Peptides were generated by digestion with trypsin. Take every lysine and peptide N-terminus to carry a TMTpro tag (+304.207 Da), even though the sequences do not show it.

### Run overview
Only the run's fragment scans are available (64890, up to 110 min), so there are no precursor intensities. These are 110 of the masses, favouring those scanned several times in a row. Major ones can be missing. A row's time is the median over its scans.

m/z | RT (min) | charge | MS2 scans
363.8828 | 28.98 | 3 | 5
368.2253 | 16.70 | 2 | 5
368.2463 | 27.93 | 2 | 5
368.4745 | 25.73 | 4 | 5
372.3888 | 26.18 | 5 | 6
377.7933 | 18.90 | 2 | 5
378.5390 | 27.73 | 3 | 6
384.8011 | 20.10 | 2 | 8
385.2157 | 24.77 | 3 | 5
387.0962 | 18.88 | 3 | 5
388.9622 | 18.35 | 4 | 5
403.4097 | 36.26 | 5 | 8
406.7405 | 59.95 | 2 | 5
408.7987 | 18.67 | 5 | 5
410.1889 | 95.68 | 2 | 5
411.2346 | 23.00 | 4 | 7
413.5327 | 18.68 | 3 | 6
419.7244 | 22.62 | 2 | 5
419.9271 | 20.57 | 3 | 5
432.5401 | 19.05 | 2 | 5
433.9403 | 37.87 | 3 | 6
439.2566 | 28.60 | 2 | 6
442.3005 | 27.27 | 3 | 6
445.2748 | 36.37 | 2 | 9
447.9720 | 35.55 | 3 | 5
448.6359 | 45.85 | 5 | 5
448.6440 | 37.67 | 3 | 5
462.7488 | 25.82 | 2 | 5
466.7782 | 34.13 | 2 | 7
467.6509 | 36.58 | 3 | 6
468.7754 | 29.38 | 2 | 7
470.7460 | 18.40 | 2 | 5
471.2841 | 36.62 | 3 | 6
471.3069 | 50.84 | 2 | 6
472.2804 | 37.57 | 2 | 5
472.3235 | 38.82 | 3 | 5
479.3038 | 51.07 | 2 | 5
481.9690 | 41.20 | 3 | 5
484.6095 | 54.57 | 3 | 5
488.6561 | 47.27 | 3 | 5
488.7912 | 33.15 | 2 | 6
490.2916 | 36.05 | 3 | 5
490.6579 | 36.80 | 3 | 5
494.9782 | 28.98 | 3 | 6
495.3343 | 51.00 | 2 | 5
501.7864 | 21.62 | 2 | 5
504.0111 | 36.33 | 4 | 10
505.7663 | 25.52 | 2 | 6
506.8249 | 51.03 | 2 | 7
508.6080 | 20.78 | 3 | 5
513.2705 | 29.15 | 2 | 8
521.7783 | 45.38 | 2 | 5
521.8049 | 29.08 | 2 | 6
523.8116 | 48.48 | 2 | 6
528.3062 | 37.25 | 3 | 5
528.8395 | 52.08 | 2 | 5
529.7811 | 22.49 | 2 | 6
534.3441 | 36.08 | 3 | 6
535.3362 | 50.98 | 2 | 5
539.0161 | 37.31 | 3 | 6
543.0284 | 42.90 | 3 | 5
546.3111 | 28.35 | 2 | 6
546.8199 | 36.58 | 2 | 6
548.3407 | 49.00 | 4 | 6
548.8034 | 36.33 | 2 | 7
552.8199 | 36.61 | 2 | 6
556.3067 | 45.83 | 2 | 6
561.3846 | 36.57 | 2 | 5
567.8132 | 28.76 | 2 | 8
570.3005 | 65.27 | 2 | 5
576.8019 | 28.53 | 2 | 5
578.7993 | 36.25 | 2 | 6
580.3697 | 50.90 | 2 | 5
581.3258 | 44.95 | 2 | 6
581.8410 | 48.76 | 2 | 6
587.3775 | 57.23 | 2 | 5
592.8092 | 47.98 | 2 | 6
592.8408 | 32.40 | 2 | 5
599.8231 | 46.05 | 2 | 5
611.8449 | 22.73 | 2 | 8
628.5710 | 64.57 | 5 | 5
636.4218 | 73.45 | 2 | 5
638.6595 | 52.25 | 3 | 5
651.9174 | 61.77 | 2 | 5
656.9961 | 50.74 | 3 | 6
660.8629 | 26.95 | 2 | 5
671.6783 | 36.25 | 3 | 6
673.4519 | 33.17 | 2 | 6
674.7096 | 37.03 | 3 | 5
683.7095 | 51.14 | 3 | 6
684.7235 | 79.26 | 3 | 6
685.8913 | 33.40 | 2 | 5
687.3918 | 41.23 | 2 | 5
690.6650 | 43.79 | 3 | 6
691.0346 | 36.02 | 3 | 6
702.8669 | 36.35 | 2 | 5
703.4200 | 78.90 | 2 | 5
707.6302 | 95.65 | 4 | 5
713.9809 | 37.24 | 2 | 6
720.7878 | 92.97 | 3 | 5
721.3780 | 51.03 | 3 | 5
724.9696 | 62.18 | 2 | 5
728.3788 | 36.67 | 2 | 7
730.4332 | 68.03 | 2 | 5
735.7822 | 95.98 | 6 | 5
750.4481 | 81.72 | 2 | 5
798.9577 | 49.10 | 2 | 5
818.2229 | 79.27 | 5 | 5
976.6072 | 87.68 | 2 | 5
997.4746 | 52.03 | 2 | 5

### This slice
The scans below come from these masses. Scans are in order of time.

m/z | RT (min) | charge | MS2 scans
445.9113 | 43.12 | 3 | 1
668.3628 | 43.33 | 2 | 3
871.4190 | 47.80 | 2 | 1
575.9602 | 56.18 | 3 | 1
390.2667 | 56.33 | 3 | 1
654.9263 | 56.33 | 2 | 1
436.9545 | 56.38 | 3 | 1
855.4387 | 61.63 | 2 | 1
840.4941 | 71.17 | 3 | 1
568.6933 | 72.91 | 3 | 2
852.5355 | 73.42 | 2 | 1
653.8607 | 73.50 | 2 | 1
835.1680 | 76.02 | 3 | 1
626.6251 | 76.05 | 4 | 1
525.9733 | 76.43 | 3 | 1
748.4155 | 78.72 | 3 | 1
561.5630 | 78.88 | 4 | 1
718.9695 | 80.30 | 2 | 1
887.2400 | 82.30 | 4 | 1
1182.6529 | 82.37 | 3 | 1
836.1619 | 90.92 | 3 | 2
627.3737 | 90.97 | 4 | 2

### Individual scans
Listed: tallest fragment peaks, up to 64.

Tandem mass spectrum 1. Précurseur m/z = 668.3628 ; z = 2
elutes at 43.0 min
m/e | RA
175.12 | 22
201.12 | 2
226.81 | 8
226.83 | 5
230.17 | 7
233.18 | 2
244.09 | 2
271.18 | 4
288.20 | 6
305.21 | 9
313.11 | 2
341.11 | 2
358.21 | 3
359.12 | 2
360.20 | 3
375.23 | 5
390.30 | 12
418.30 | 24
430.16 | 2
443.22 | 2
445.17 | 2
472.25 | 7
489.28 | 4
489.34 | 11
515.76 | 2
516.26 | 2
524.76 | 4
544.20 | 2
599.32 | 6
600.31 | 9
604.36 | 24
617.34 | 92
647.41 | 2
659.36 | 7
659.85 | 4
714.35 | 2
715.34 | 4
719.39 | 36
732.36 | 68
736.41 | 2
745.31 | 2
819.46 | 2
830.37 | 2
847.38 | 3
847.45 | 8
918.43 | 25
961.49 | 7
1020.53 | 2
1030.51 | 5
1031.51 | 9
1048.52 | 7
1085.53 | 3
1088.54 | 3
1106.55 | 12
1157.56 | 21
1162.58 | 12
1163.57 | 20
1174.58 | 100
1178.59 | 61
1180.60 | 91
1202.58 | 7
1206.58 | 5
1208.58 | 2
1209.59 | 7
Potential peptides:
#1 IADDQNSLR (0.99)
Peak identities:
y1: 175.12
y2: 288.20
y3: 375.23
y4: 489.28
y5: 617.34
y6: 732.36
y8: 918.43
b1: 418.30
b2: 489.34
b3: 604.36
b4: 719.39
b5: 847.45
b6: 961.49
b7: 1048.52
y2-NH3: 271.18
y3-NH3: 358.21
y4-NH3: 472.25
y5-H2O: 599.32
y5-NH3: 600.31
y6-H2O: 714.35
y6-NH3: 715.34
y7-NH3: 830.37
b7-H2O: 1030.51
a1: 390.30
a7: 1020.53
p-H2O^2: 659.36
p-NH3^2: 659.85
internal-SL: 201.12
internal-DQ: 244.09
internal-DDQ: 359.12
internal-ADDQ: 430.16
internal-QNSL: 443.22
internal-DQNS: 445.17
tag ion: 305.21

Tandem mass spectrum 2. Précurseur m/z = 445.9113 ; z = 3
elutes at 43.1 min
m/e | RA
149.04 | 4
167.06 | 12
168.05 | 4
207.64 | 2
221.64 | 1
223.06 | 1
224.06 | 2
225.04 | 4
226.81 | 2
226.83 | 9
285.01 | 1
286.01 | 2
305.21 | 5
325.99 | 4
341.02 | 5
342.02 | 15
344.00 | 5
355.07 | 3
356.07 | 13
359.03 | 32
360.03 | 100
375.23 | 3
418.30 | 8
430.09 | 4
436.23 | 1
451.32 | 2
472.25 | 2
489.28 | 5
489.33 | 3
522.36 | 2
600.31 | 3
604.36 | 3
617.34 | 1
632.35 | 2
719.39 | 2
The same neutral mass as scan 1, in a different charge state and at about the same time. Shared peaks include that scan's b1, b2, b3, b4, y3, y4 and y5.
Potential peptides:
#1 IADDQNSLR (0.90)
Peak identities:
y3: 375.23
y4: 489.28
y5: 617.34
b1: 418.30
b2: 489.33
b3: 604.36
b4: 719.39
y4-NH3: 472.25
y5-NH3: 600.31
tag ion: 305.21

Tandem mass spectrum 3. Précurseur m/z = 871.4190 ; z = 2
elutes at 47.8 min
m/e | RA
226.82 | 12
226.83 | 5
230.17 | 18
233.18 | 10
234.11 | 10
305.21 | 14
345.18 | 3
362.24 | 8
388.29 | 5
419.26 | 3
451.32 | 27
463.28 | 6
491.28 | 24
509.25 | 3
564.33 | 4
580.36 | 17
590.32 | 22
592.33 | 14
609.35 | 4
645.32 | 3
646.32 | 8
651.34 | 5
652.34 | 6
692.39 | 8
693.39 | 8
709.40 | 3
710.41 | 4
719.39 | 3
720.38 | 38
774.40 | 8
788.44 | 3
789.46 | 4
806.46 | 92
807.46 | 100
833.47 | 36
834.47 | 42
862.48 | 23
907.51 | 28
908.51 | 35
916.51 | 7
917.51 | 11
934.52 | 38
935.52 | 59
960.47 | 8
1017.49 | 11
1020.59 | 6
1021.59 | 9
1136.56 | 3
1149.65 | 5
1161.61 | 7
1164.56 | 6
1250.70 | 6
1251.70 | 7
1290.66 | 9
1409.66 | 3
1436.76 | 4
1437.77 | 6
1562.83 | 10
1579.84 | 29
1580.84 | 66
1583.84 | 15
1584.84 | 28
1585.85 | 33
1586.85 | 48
Potential peptides:
#1 NGNPSGEGFTSGVTN (0.90)
Peak identities:
y2: 234.11
b1: 419.26
b3: 590.32
b5: 774.40
b7: 960.47
b8: 1017.49
b9: 1164.56
b12: 1409.66
a9: 1136.56
tag ion: 305.21

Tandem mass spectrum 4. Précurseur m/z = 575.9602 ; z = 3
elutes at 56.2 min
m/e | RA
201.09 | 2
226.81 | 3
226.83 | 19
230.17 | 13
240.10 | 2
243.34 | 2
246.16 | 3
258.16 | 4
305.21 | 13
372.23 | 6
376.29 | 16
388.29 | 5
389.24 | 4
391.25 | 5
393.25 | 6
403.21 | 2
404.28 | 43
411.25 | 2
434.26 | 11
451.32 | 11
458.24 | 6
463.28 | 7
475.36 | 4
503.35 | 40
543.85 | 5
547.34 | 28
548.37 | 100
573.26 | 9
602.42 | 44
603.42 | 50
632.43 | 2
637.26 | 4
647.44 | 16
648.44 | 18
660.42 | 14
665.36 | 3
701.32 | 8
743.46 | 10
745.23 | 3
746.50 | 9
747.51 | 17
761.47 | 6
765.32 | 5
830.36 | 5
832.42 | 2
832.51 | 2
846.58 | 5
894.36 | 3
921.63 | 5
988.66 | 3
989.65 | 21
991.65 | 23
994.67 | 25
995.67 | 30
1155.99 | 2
Potential peptides:
#1 ELLTAEQDAEM(ox)R (0.90)
Peak identities:
y5: 637.26
y6: 765.32
y7: 894.36
b1: 434.26
b2: 547.34
b3: 660.42
b4: 761.47
b5: 832.51
y2-CH4SO: 258.16
y4-CH4SO: 458.24
y5-CH4SO: 573.26
y6-CH4SO: 701.32
y7-CH4SO: 830.36
b4-H2O: 743.46
a3: 632.43
tag ion: 305.21

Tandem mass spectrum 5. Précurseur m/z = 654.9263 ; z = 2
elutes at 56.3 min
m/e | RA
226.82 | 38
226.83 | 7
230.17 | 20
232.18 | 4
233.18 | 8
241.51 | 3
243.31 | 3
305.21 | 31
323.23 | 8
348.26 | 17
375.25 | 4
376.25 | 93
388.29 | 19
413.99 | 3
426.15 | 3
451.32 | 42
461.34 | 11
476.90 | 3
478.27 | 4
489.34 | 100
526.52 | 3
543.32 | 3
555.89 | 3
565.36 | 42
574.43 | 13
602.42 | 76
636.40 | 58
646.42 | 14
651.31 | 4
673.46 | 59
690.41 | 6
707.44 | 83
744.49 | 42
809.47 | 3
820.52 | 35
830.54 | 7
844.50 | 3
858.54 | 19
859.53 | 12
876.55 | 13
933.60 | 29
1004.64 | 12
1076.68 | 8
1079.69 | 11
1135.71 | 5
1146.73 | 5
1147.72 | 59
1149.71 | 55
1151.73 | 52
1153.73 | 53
Potential peptides:
#1 ALIAANK (0.99)
Peak identities:
y1: 451.32
y2: 565.36
y3: 636.40
y4: 707.44
y5: 820.52
y6: 933.60
b1: 376.25
b2: 489.34
b3: 602.42
b4: 673.46
b5: 744.49
b6: 858.54
y4-NH3: 690.41
a1: 348.26
a2: 461.34
a3: 574.43
a6: 830.54
p-NH3^2: 646.42
tag ion: 305.21

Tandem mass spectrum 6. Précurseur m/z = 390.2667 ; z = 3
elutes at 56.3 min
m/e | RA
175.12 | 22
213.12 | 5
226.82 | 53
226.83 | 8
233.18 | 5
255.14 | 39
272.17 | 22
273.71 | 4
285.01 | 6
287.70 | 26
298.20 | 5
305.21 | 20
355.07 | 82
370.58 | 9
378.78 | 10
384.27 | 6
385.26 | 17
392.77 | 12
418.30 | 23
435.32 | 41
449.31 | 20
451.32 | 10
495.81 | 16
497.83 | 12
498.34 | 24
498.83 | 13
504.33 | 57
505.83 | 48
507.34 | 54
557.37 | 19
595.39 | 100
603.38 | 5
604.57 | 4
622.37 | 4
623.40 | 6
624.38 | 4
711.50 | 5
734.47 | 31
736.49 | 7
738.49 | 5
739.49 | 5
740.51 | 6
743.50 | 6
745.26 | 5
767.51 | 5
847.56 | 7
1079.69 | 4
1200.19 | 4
Potential peptides:
#1 IRPLLPR (0.95)
Peak identities:
y1: 175.12
y2: 272.17
y3: 385.26
y4: 498.34
y5: 595.39
y5^2: 298.20
b1: 418.30
b2^2: 287.70
b4^2: 392.77
b5^2: 449.31
y2-NH3: 255.14
y6-NH3: 734.47
b2-NH3: 557.37
b4-NH3: 767.51
p-H2O^3: 384.27
tag ion: 305.21

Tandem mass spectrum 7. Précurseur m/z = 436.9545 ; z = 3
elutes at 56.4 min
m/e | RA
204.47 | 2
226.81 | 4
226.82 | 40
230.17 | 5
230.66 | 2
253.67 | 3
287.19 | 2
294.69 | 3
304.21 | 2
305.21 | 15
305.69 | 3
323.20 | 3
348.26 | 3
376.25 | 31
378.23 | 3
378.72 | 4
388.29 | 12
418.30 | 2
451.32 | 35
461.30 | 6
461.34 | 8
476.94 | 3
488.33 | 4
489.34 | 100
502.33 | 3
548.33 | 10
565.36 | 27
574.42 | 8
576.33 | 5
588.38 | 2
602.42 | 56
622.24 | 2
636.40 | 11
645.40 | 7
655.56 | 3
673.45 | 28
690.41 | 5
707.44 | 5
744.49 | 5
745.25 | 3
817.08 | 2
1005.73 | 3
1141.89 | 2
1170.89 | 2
Same neutral mass as scan 5, at another charge and at about the same time. The peaks in common include scan 5's b2, b3, b4, b5, y1, y2, y3 and y4.
Potential peptides:
#1 ALIAANK (0.99)
Peak identities:
y1: 451.32
y2: 565.36
y3: 636.40
y4: 707.44
b1: 376.25
b2: 489.34
b3: 602.42
b4: 673.45
b5: 744.49
y2-NH3: 548.33
y4-NH3: 690.41
a1: 348.26
a2: 461.34
a3: 574.42
tag ion: 305.21

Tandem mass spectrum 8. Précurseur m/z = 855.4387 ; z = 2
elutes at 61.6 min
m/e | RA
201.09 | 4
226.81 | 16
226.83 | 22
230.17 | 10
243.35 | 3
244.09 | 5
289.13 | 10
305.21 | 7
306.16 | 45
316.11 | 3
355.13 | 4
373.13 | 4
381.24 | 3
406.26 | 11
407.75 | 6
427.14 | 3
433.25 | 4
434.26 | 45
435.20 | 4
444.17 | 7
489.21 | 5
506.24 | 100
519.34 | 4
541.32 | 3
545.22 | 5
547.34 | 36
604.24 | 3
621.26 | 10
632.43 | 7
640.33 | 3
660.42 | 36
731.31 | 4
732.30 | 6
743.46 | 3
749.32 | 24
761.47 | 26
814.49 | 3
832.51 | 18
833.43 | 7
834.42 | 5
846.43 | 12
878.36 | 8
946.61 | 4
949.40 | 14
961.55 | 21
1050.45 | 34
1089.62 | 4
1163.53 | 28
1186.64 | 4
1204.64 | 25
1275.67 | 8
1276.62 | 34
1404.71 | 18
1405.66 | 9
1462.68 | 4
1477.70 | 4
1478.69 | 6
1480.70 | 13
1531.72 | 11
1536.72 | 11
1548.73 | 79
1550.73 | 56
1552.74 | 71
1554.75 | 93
Compared with scan 4, this peptide measures about 16.00 Da lighter. Recurring here: scan 4's b1, b2, b3, b4 and b5. Moved by the same mass: scan 4's y5 to 621.26, y6 to 749.32, y7 to 878.36.
Potential peptides:
#1 ELLTAEQDAEMR (0.99)
Peak identities:
y2: 306.16
y3: 435.20
y4: 506.24
y5: 621.26
y6: 749.32
y7: 878.36
y8: 949.40
y9: 1050.45
y10: 1163.53
y11: 1276.62
b1: 434.26
b2: 547.34
b3: 660.42
b4: 761.47
b5: 832.51
b6: 961.55
b7: 1089.62
b8: 1204.64
b9: 1275.67
b10: 1404.71
y2-NH3: 289.13
y4-NH3: 489.21
y5-NH3: 604.24
y6-H2O: 731.31
y6-NH3: 732.30
b4-H2O: 743.46
b5-H2O: 814.49
a1: 406.26
a2: 519.34
a3: 632.43
p-H2O^2: 846.43
internal-AE: 201.09
internal-QD: 244.09
internal-DAE: 316.11
internal-EQD-H2O: 355.13
internal-EQD: 373.13
internal-AEQD: 444.17
tag ion: 305.21

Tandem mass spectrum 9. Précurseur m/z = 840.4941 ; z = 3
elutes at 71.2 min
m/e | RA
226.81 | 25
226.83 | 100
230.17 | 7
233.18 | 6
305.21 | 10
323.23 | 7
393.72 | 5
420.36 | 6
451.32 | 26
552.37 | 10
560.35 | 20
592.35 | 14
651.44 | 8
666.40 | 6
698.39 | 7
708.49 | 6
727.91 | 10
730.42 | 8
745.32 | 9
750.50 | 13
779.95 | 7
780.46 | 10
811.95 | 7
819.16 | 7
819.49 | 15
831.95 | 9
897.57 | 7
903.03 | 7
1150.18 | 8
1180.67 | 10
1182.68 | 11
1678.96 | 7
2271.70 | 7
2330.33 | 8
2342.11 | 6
Potential peptides:
#1 AM(ox)IKDPDGAVFVVTK (0.99)
Peak identities:
y1: 451.32
y2: 552.37
y3: 651.44
y4: 750.50
y5: 897.57
y13^3: 666.40
b5^2: 592.35
b7^2: 698.39
b10^2: 811.95
p-CH4SO^3: 819.16
tag ion: 305.21
p-CH4SO^3 M+1: 819.49

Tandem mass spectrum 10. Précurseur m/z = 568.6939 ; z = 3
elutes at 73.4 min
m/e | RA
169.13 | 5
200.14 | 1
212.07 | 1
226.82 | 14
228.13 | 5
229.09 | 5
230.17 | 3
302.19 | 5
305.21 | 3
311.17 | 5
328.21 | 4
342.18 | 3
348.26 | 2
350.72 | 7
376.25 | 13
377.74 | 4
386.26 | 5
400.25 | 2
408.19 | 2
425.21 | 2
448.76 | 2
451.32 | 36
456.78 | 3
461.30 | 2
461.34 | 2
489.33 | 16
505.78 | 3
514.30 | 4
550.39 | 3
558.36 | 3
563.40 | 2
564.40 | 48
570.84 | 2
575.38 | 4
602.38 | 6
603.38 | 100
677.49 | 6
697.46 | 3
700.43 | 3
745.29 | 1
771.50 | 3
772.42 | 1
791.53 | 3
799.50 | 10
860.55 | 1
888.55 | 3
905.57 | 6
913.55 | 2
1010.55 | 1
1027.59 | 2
Potential peptides:
#1 ALNPVNNIIK (0.99)
Peak identities:
y1: 451.32
y2: 564.40
y3: 677.49
y4: 791.53
y5: 905.57
b1: 376.25
b2: 489.33
b3: 603.38
b4: 700.43
b5: 799.50
b6: 913.55
b7: 1027.59
y5-NH3: 888.55
b7-NH3: 1010.55
a1: 348.26
a2: 461.34
a3: 575.38
a5: 771.50
internal-LN-CO: 200.14
internal-LN: 228.13
internal-NN: 229.09
internal-NPV: 311.17
internal-NNI: 342.18
internal-NPVN: 425.21
tag ion: 305.21

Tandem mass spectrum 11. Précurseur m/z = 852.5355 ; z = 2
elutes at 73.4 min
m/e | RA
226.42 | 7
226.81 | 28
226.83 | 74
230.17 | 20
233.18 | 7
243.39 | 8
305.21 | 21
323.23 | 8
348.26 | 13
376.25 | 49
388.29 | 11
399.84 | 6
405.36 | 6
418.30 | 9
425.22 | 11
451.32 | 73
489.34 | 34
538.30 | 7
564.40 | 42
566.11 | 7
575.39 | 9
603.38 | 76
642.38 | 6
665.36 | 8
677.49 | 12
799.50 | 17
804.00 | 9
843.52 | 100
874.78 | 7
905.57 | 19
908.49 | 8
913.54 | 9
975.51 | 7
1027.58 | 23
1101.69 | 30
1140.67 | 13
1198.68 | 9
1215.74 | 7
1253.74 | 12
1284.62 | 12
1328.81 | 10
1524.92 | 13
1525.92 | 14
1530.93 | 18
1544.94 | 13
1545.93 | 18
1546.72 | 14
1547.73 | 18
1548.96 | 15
The same neutral mass as scan 10, in a different charge state and at about the same time. Recurring here: that scan's b3, b5, b6, b7, y1, y2, y3 and y5.
Potential peptides:
#1 ALNPVNNIIK (0.99)
Peak identities:
y1: 451.32
y2: 564.40
y3: 677.49
y5: 905.57
y7: 1101.69
y8: 1215.74
y9: 1328.81
b1: 376.25
b2: 489.34
b3: 603.38
b5: 799.50
b6: 913.54
b7: 1027.58
b8: 1140.67
b9: 1253.74
a1: 348.26
a3: 575.39
p-H2O^2: 843.52
internal-NPVN: 425.22
internal-PVNNI: 538.30
tag ion: 305.21

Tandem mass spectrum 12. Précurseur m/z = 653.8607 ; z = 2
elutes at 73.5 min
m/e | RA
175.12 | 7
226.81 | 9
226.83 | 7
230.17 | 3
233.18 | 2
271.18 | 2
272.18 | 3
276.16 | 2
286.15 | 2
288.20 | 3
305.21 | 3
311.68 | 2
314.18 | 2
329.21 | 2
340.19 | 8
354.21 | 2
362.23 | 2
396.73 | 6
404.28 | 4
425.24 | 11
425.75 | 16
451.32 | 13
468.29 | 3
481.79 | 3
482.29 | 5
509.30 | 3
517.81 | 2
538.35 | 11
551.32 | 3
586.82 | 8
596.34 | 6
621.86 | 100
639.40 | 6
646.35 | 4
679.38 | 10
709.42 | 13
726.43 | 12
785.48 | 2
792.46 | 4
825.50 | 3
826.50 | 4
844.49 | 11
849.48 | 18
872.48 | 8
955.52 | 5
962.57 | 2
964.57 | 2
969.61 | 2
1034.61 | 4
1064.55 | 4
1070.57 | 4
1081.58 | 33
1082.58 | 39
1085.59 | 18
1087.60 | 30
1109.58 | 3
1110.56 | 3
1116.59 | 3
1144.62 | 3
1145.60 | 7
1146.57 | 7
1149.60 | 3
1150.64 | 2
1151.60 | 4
Potential peptides:
#1 GFSLYM(ox)LR (0.90)
Peak identities:
y1: 175.12
y2: 288.20
b1: 362.23
b2: 509.30
b3: 596.34
b4: 709.42
b5: 872.48
y2-NH3: 271.18
b6-CH4SO: 955.52
a5: 844.49
p-CH4SO^2: 621.86
tag ion: 305.21
Likely interfering peptide: VM(ox)AGLGIAVVSTSK (3+, m/z 653.06): y1 451.32, y2 538.35, b2 551.32, y3 639.40, b4 679.38, y4 726.43, b5 792.46, y5 825.50, b6 849.48, b7 962.57

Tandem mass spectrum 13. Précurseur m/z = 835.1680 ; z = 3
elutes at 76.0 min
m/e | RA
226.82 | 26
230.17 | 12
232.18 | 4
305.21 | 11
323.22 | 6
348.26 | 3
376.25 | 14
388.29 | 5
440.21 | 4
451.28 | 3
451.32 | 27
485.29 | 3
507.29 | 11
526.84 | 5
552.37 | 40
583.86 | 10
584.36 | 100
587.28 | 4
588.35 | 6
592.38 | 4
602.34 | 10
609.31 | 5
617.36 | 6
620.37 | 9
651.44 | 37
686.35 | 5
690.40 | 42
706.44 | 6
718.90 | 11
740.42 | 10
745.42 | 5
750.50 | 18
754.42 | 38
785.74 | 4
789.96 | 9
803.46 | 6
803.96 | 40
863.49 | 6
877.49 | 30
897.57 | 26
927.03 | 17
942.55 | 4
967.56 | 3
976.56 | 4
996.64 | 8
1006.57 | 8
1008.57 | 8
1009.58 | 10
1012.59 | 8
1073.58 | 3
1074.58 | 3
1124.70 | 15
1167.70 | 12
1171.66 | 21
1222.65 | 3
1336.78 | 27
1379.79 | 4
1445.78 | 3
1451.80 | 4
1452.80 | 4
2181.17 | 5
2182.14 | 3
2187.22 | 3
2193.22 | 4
Relative to scan 9, the neutral mass is about 15.98 Da lighter. Shared peaks include scan 9's y1, y2, y3, y4 and y5. Moved by the same mass, divided by the ion's charge: scan 9's b5^2 to 584.36, b7^2 to 690.40, b10^2 to 803.96.
Potential peptides:
#1 AMIKDPDGAVFVVTK (0.90)
Peak identities:
y1: 451.32
y2: 552.37
y3: 651.44
y4: 750.50
y5: 897.57
y6: 996.64
y8: 1124.70
y10: 1336.78
y11: 1451.80
y12^2: 942.55
b1: 376.25
b2: 507.29
b3: 620.37
b4^2: 526.84
b5: 1167.70
b5^2: 584.36
b7: 1379.79
b7^2: 690.40
b8^2: 718.90
b9^2: 754.42
b10^2: 803.96
b11^2: 877.49
b12^2: 927.03
b13^2: 976.56
b9-H2O^2: 745.42
b13-H2O^2: 967.56
a1: 348.26
a3: 592.38
internal-PDGAV: 440.21
internal-PDGAVF: 587.28
tag ion: 305.21
y11 M+1: 1452.80

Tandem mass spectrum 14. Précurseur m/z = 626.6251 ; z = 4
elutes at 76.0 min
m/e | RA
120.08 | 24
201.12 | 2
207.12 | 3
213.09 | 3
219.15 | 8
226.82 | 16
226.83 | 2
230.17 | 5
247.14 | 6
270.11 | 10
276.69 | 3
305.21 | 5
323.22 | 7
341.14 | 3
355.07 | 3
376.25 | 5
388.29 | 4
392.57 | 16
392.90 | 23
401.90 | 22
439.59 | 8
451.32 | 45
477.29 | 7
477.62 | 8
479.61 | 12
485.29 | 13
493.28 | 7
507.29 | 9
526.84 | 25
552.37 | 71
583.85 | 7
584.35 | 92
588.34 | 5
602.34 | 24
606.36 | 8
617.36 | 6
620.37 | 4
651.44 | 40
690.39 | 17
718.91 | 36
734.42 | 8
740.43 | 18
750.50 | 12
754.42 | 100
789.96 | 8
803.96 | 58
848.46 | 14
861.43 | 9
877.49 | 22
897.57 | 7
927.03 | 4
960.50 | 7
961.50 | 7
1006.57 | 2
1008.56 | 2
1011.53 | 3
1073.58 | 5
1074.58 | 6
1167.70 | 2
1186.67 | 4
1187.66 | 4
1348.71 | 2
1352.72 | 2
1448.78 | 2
Same neutral mass as scan 13, in a different charge state and at about the same time. The peaks in common include scan 13's b10^2, b11^2, b12^2, y1, y2, y3, y4 and y5.
Potential peptides:
#1 AMIKDPDGAVFVVTK (0.99)
Peak identities:
y1: 451.32
y2: 552.37
y2^2: 276.69
y3: 651.44
y4: 750.50
y5: 897.57
b1: 376.25
b2: 507.29
b3: 620.37
b4^2: 526.84
b5: 1167.70
b5^2: 584.35
b7^2: 690.39
b8^2: 718.91
b9^2: 754.42
b10^2: 803.96
b11^2: 877.49
b12^2: 927.03
internal-VT: 201.12
internal-DP: 213.09
internal-VF-CO: 219.15
internal-VF: 247.14
internal-PDG: 270.11
internal-PDGA: 341.14
imm. F: 120.08
tag ion: 305.21

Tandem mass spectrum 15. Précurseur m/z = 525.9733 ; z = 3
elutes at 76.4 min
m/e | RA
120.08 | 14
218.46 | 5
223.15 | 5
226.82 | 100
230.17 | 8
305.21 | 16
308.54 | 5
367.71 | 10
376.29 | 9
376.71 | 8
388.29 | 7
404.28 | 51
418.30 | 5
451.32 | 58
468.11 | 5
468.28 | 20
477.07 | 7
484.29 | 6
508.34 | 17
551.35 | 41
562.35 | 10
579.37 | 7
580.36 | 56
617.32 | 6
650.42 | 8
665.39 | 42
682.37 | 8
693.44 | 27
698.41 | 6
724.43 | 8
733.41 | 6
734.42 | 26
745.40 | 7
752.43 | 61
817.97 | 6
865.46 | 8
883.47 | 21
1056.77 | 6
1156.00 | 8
Potential peptides:
#1 VFNSMLEK (0.99)
Peak identities:
y1: 451.32
y2: 580.36
y3: 693.44
b1: 404.28
b2: 551.35
b3: 665.39
b4: 752.43
b5: 883.47
y2-H2O: 562.35
b4-H2O: 734.42
b5-H2O: 865.46
a1: 376.29
a4: 724.43
imm. F: 120.08
tag ion: 305.21

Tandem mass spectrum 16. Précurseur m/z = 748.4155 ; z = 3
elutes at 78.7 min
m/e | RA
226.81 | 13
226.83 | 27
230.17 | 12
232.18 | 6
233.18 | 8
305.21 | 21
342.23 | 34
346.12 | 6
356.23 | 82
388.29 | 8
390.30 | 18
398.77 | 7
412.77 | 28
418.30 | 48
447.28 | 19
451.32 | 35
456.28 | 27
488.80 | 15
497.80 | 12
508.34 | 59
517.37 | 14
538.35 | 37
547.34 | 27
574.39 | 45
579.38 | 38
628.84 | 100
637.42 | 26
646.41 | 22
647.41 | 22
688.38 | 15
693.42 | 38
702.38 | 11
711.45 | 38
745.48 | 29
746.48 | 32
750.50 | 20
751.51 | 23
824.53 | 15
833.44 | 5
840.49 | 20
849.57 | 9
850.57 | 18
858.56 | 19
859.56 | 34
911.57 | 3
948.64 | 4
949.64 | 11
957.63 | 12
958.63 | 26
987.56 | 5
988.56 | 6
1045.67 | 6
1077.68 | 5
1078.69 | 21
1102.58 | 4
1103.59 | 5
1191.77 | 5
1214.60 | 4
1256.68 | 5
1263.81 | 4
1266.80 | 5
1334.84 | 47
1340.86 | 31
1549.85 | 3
Potential peptides:
#1 LVGHLSTEDFFNAGK (0.99)
Peak identities:
y1: 451.32
y2: 508.34
y3: 579.38
y4: 693.42
y5: 840.49
y6: 987.56
y7: 1102.58
b1: 418.30
b2: 517.37
b3: 574.39
b4: 711.45
b4^2: 356.23
b5: 824.53
b5^2: 412.77
b6: 911.57
b6^2: 456.28
b9: 1256.68
b9^2: 628.84
b10^2: 702.38
y8-NH3: 1214.60
b6-H2O^2: 447.28
b7-H2O^2: 497.80
a1: 390.30
internal-TED: 346.12
tag ion: 305.21
y7 M+1: 1103.59
Likely interfering peptide: IEVVLVSK (2+, m/z 747.99): y2 538.35, b2 547.34, y3 637.42, b3 646.41, b4 745.48, y4 750.50, y5 849.57, b5 858.56, y6 948.64, b6 957.63, y7 1077.68

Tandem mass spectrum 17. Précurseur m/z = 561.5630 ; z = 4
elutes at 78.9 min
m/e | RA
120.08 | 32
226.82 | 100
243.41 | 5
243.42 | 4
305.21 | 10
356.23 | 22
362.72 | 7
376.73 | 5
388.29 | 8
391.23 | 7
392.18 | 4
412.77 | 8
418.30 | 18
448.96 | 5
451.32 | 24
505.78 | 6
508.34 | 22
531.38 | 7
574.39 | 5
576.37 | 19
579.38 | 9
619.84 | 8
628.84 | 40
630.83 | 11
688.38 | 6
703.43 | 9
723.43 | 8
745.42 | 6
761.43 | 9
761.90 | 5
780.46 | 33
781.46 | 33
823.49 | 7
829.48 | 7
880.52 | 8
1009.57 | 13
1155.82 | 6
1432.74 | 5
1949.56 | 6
Same neutral mass as scan 16, in a different charge state and at about the same time. Recurring here: scan 16's b1, b3, b4^2, b5^2, b9^2, y1, y2 and y3.
Potential peptides:
#1 LVGHLSTEDFFNAGK (0.99)
Peak identities:
y1: 451.32
y2: 508.34
y3: 579.38
b1: 418.30
b3: 574.39
b4^2: 356.23
b5^2: 412.77
b9^2: 628.84
b9-H2O^2: 619.84
imm. F: 120.08
tag ion: 305.21

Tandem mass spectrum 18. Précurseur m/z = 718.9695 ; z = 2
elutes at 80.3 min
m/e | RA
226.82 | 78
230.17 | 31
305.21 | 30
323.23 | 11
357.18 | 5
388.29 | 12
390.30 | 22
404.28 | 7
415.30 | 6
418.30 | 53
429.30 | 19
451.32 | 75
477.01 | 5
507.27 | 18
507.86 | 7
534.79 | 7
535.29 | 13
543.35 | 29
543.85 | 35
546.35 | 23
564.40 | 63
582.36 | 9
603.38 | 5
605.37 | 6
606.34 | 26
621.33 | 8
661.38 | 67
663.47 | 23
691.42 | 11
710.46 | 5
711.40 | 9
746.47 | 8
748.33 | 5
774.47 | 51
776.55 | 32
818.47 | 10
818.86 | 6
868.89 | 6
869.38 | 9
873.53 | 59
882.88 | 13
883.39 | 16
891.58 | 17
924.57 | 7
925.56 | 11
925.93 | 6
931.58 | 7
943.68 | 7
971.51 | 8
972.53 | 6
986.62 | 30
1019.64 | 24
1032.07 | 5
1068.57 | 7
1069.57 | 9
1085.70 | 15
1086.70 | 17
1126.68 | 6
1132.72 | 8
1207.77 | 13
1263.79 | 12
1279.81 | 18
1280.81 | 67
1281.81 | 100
Potential peptides:
#1 LQDLVLK (0.99)
Peak identities:
y1: 451.32
y2: 564.40
y3: 663.47
y4: 776.55
y5: 891.58
y6: 1019.64
b1: 418.30
b2: 546.35
b3: 661.38
b4: 774.47
b5: 873.53
b6: 986.62
a1: 390.30
a4: 746.47
p-NH3^2: 710.46
internal-QDL: 357.18
tag ion: 305.21

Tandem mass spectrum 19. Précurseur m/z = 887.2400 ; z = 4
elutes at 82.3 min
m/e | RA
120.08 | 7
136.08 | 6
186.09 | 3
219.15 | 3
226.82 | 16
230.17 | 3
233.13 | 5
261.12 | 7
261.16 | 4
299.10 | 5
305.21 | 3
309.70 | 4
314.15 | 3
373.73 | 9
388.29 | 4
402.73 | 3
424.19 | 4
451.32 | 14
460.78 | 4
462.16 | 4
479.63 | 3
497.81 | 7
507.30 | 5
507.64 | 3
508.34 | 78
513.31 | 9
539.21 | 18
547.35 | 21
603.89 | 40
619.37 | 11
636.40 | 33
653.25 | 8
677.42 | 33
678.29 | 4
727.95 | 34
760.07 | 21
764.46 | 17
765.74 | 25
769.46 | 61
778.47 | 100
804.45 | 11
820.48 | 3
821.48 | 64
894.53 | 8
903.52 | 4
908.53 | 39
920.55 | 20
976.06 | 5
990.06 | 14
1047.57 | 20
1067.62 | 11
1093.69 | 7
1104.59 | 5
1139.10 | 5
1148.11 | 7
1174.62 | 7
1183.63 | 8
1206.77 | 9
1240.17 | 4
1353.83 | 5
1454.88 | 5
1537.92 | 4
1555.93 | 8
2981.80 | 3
Potential peptides:
#1 EKQVLFTTPYYDNSALFVGQQGK (0.98)
Peak identities:
y1: 451.32
y2: 508.34
y3: 636.40
y4: 764.46
y5: 821.48
y6: 920.55
y6^2: 460.78
y7: 1067.62
b3^2: 497.81
b4: 1093.69
b4^2: 547.35
b5: 1206.77
b5^2: 603.89
b6: 1353.83
b6^2: 677.42
b7: 1454.88
b7^2: 727.95
b8: 1555.93
b8^2: 778.47
b10^2: 908.53
b11^2: 990.06
b12^2: 1047.57
b13^2: 1104.59
b14^2: 1148.11
b15^2: 1183.63
b16^2: 1240.17
y3-NH3: 619.37
y5-NH3: 804.45
y5-NH3^2: 402.73
y6-NH3: 903.52
b8-H2O: 1537.92
b8-H2O^2: 769.46
b14-H2O^2: 1139.10
b15-H2O^2: 1174.62
internal-GQ: 186.09
internal-PY-CO: 233.13
internal-PY: 261.12
internal-LF: 261.16
internal-GQQ: 314.15
internal-PYY: 424.19
internal-PYYD: 539.21
internal-PYYDN: 653.25
imm. F: 120.08
imm. Y: 136.08
tag ion: 305.21

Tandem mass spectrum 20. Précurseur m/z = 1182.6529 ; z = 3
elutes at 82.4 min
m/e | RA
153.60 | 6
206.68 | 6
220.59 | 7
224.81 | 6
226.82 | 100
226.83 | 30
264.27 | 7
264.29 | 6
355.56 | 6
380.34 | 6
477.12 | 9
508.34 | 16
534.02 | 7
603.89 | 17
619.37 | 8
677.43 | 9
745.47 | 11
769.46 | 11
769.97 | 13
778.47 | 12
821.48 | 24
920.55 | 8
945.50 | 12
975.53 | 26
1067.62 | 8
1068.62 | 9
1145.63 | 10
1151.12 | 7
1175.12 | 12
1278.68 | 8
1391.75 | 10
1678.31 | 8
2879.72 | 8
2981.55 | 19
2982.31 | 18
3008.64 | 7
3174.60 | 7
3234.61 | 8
Same neutral mass as scan 19, at another charge and at about the same time. Recurring here: that scan's b5^2, b6^2, b8^2, y2, y5, y6 and y7.
Potential peptides:
#1 EKQVLFTTPYYDNSALFVGQQGK (0.90)
Peak identities:
y2: 508.34
y5: 821.48
y6: 920.55
y7: 1067.62
b5^2: 603.89
b6^2: 677.43
b8^2: 778.47
b19^2: 1391.75
y3-NH3: 619.37
b8-H2O^2: 769.46
b15-NH3^2: 1175.12
b8-H2O^2 M+1: 769.97
y7 M+1: 1068.62

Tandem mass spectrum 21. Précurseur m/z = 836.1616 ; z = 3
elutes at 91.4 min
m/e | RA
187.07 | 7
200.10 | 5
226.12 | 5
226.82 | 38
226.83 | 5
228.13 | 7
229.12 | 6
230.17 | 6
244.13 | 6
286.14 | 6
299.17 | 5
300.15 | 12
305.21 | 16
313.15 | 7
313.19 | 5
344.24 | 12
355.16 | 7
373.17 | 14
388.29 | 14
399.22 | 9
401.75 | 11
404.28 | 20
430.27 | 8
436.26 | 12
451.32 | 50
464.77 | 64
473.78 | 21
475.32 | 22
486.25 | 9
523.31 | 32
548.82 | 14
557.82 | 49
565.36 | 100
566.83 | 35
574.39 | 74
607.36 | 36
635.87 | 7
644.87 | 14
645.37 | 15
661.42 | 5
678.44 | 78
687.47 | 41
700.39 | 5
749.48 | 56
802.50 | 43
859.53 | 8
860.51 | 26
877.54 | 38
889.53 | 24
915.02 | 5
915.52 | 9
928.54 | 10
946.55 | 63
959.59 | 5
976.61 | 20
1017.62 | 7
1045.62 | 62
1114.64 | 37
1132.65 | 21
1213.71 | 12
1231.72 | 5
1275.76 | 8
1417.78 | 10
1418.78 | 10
Potential peptides:
#1 VAVLDSGVSVGELVQALNK (0.99)
Peak identities:
y1: 451.32
y2: 565.36
y3: 678.44
y4: 749.48
y5: 877.54
y6: 976.61
y9: 1275.76
b1: 404.28
b2: 475.32
b3: 574.39
b4: 687.47
b5: 802.50
b6: 889.53
b7: 946.55
b8: 1045.62
b9: 1132.65
b10: 1231.72
b12: 1417.78
y3-NH3: 661.42
y5-NH3: 860.51
y6-NH3: 959.59
b7-H2O: 928.54
b9-H2O: 1114.64
b10-H2O: 1213.71
a8: 1017.62
internal-GE: 187.07
internal-QA: 200.10
internal-SGV-H2O: 226.12
internal-VQ: 228.13
internal-LD: 229.12
internal-SGV: 244.13
internal-VGE: 286.14
internal-VQA: 299.17
internal-GEL: 300.15
internal-QAL: 313.19
internal-LDSG: 373.17
internal-AVLD: 399.22
tag ion: 305.21
b12 M+1: 1418.78

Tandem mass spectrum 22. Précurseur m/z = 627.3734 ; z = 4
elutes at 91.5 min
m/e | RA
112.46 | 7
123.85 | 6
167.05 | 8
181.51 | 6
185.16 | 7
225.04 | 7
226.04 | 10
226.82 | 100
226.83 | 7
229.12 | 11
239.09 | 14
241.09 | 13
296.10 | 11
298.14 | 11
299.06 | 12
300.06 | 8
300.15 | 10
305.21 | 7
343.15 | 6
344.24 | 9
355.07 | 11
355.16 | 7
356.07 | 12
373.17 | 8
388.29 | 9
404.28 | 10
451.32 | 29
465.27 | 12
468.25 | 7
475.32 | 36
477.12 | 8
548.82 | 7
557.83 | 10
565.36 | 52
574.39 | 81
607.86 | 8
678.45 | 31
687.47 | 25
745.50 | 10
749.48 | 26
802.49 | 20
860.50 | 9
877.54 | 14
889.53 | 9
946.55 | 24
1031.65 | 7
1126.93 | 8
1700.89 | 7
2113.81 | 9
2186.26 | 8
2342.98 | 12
The same neutral mass as scan 21, in a different charge state and at about the same time. Shared peaks include scan 21's b5, b6, b7, y1, y2, y3, y4 and y5.
Potential peptides:
#1 VAVLDSGVSVGELVQALNK (0.99)
Peak identities:
y1: 451.32
y2: 565.36
y3: 678.45
y4: 749.48
y5: 877.54
b1: 404.28
b2: 475.32
b3: 574.39
b4: 687.47
b5: 802.49
b6: 889.53
b7: 946.55
internal-LD: 229.12
internal-GEL: 300.15
internal-LDSG: 373.17
tag ion: 305.21

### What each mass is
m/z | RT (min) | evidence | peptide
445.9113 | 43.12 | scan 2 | IADDQNSLR
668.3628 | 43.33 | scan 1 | IADDQNSLR
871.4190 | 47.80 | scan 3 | NGNPSGEGFTSGVTN
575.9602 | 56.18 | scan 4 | ELLTAEQDAEM(ox)R
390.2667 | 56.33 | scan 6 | IRPLLPR
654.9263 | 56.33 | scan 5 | ALIAANK
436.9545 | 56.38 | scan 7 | ALIAANK
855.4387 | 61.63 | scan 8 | ELLTAEQDAEMR
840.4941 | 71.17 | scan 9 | AM(ox)IKDPDGAVFVVTK
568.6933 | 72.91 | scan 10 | ALNPVNNIIK
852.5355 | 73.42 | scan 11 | ALNPVNNIIK
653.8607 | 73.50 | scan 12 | GFSLYM(ox)LR
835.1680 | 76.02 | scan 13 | AMIKDPDGAVFVVTK
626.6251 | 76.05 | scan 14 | AMIKDPDGAVFVVTK
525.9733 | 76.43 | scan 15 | VFNSMLEK
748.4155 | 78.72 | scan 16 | LVGHLSTEDFFNAGK
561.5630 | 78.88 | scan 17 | LVGHLSTEDFFNAGK
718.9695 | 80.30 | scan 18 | LQDLVLK
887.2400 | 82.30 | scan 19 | EKQVLFTTPYYDNSALFVGQQGK
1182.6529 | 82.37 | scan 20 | EKQVLFTTPYYDNSALFVGQQGK
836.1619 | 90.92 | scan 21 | VAVLDSGVSVGELVQALNK
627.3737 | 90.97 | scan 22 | VAVLDSGVSVGELVQALNK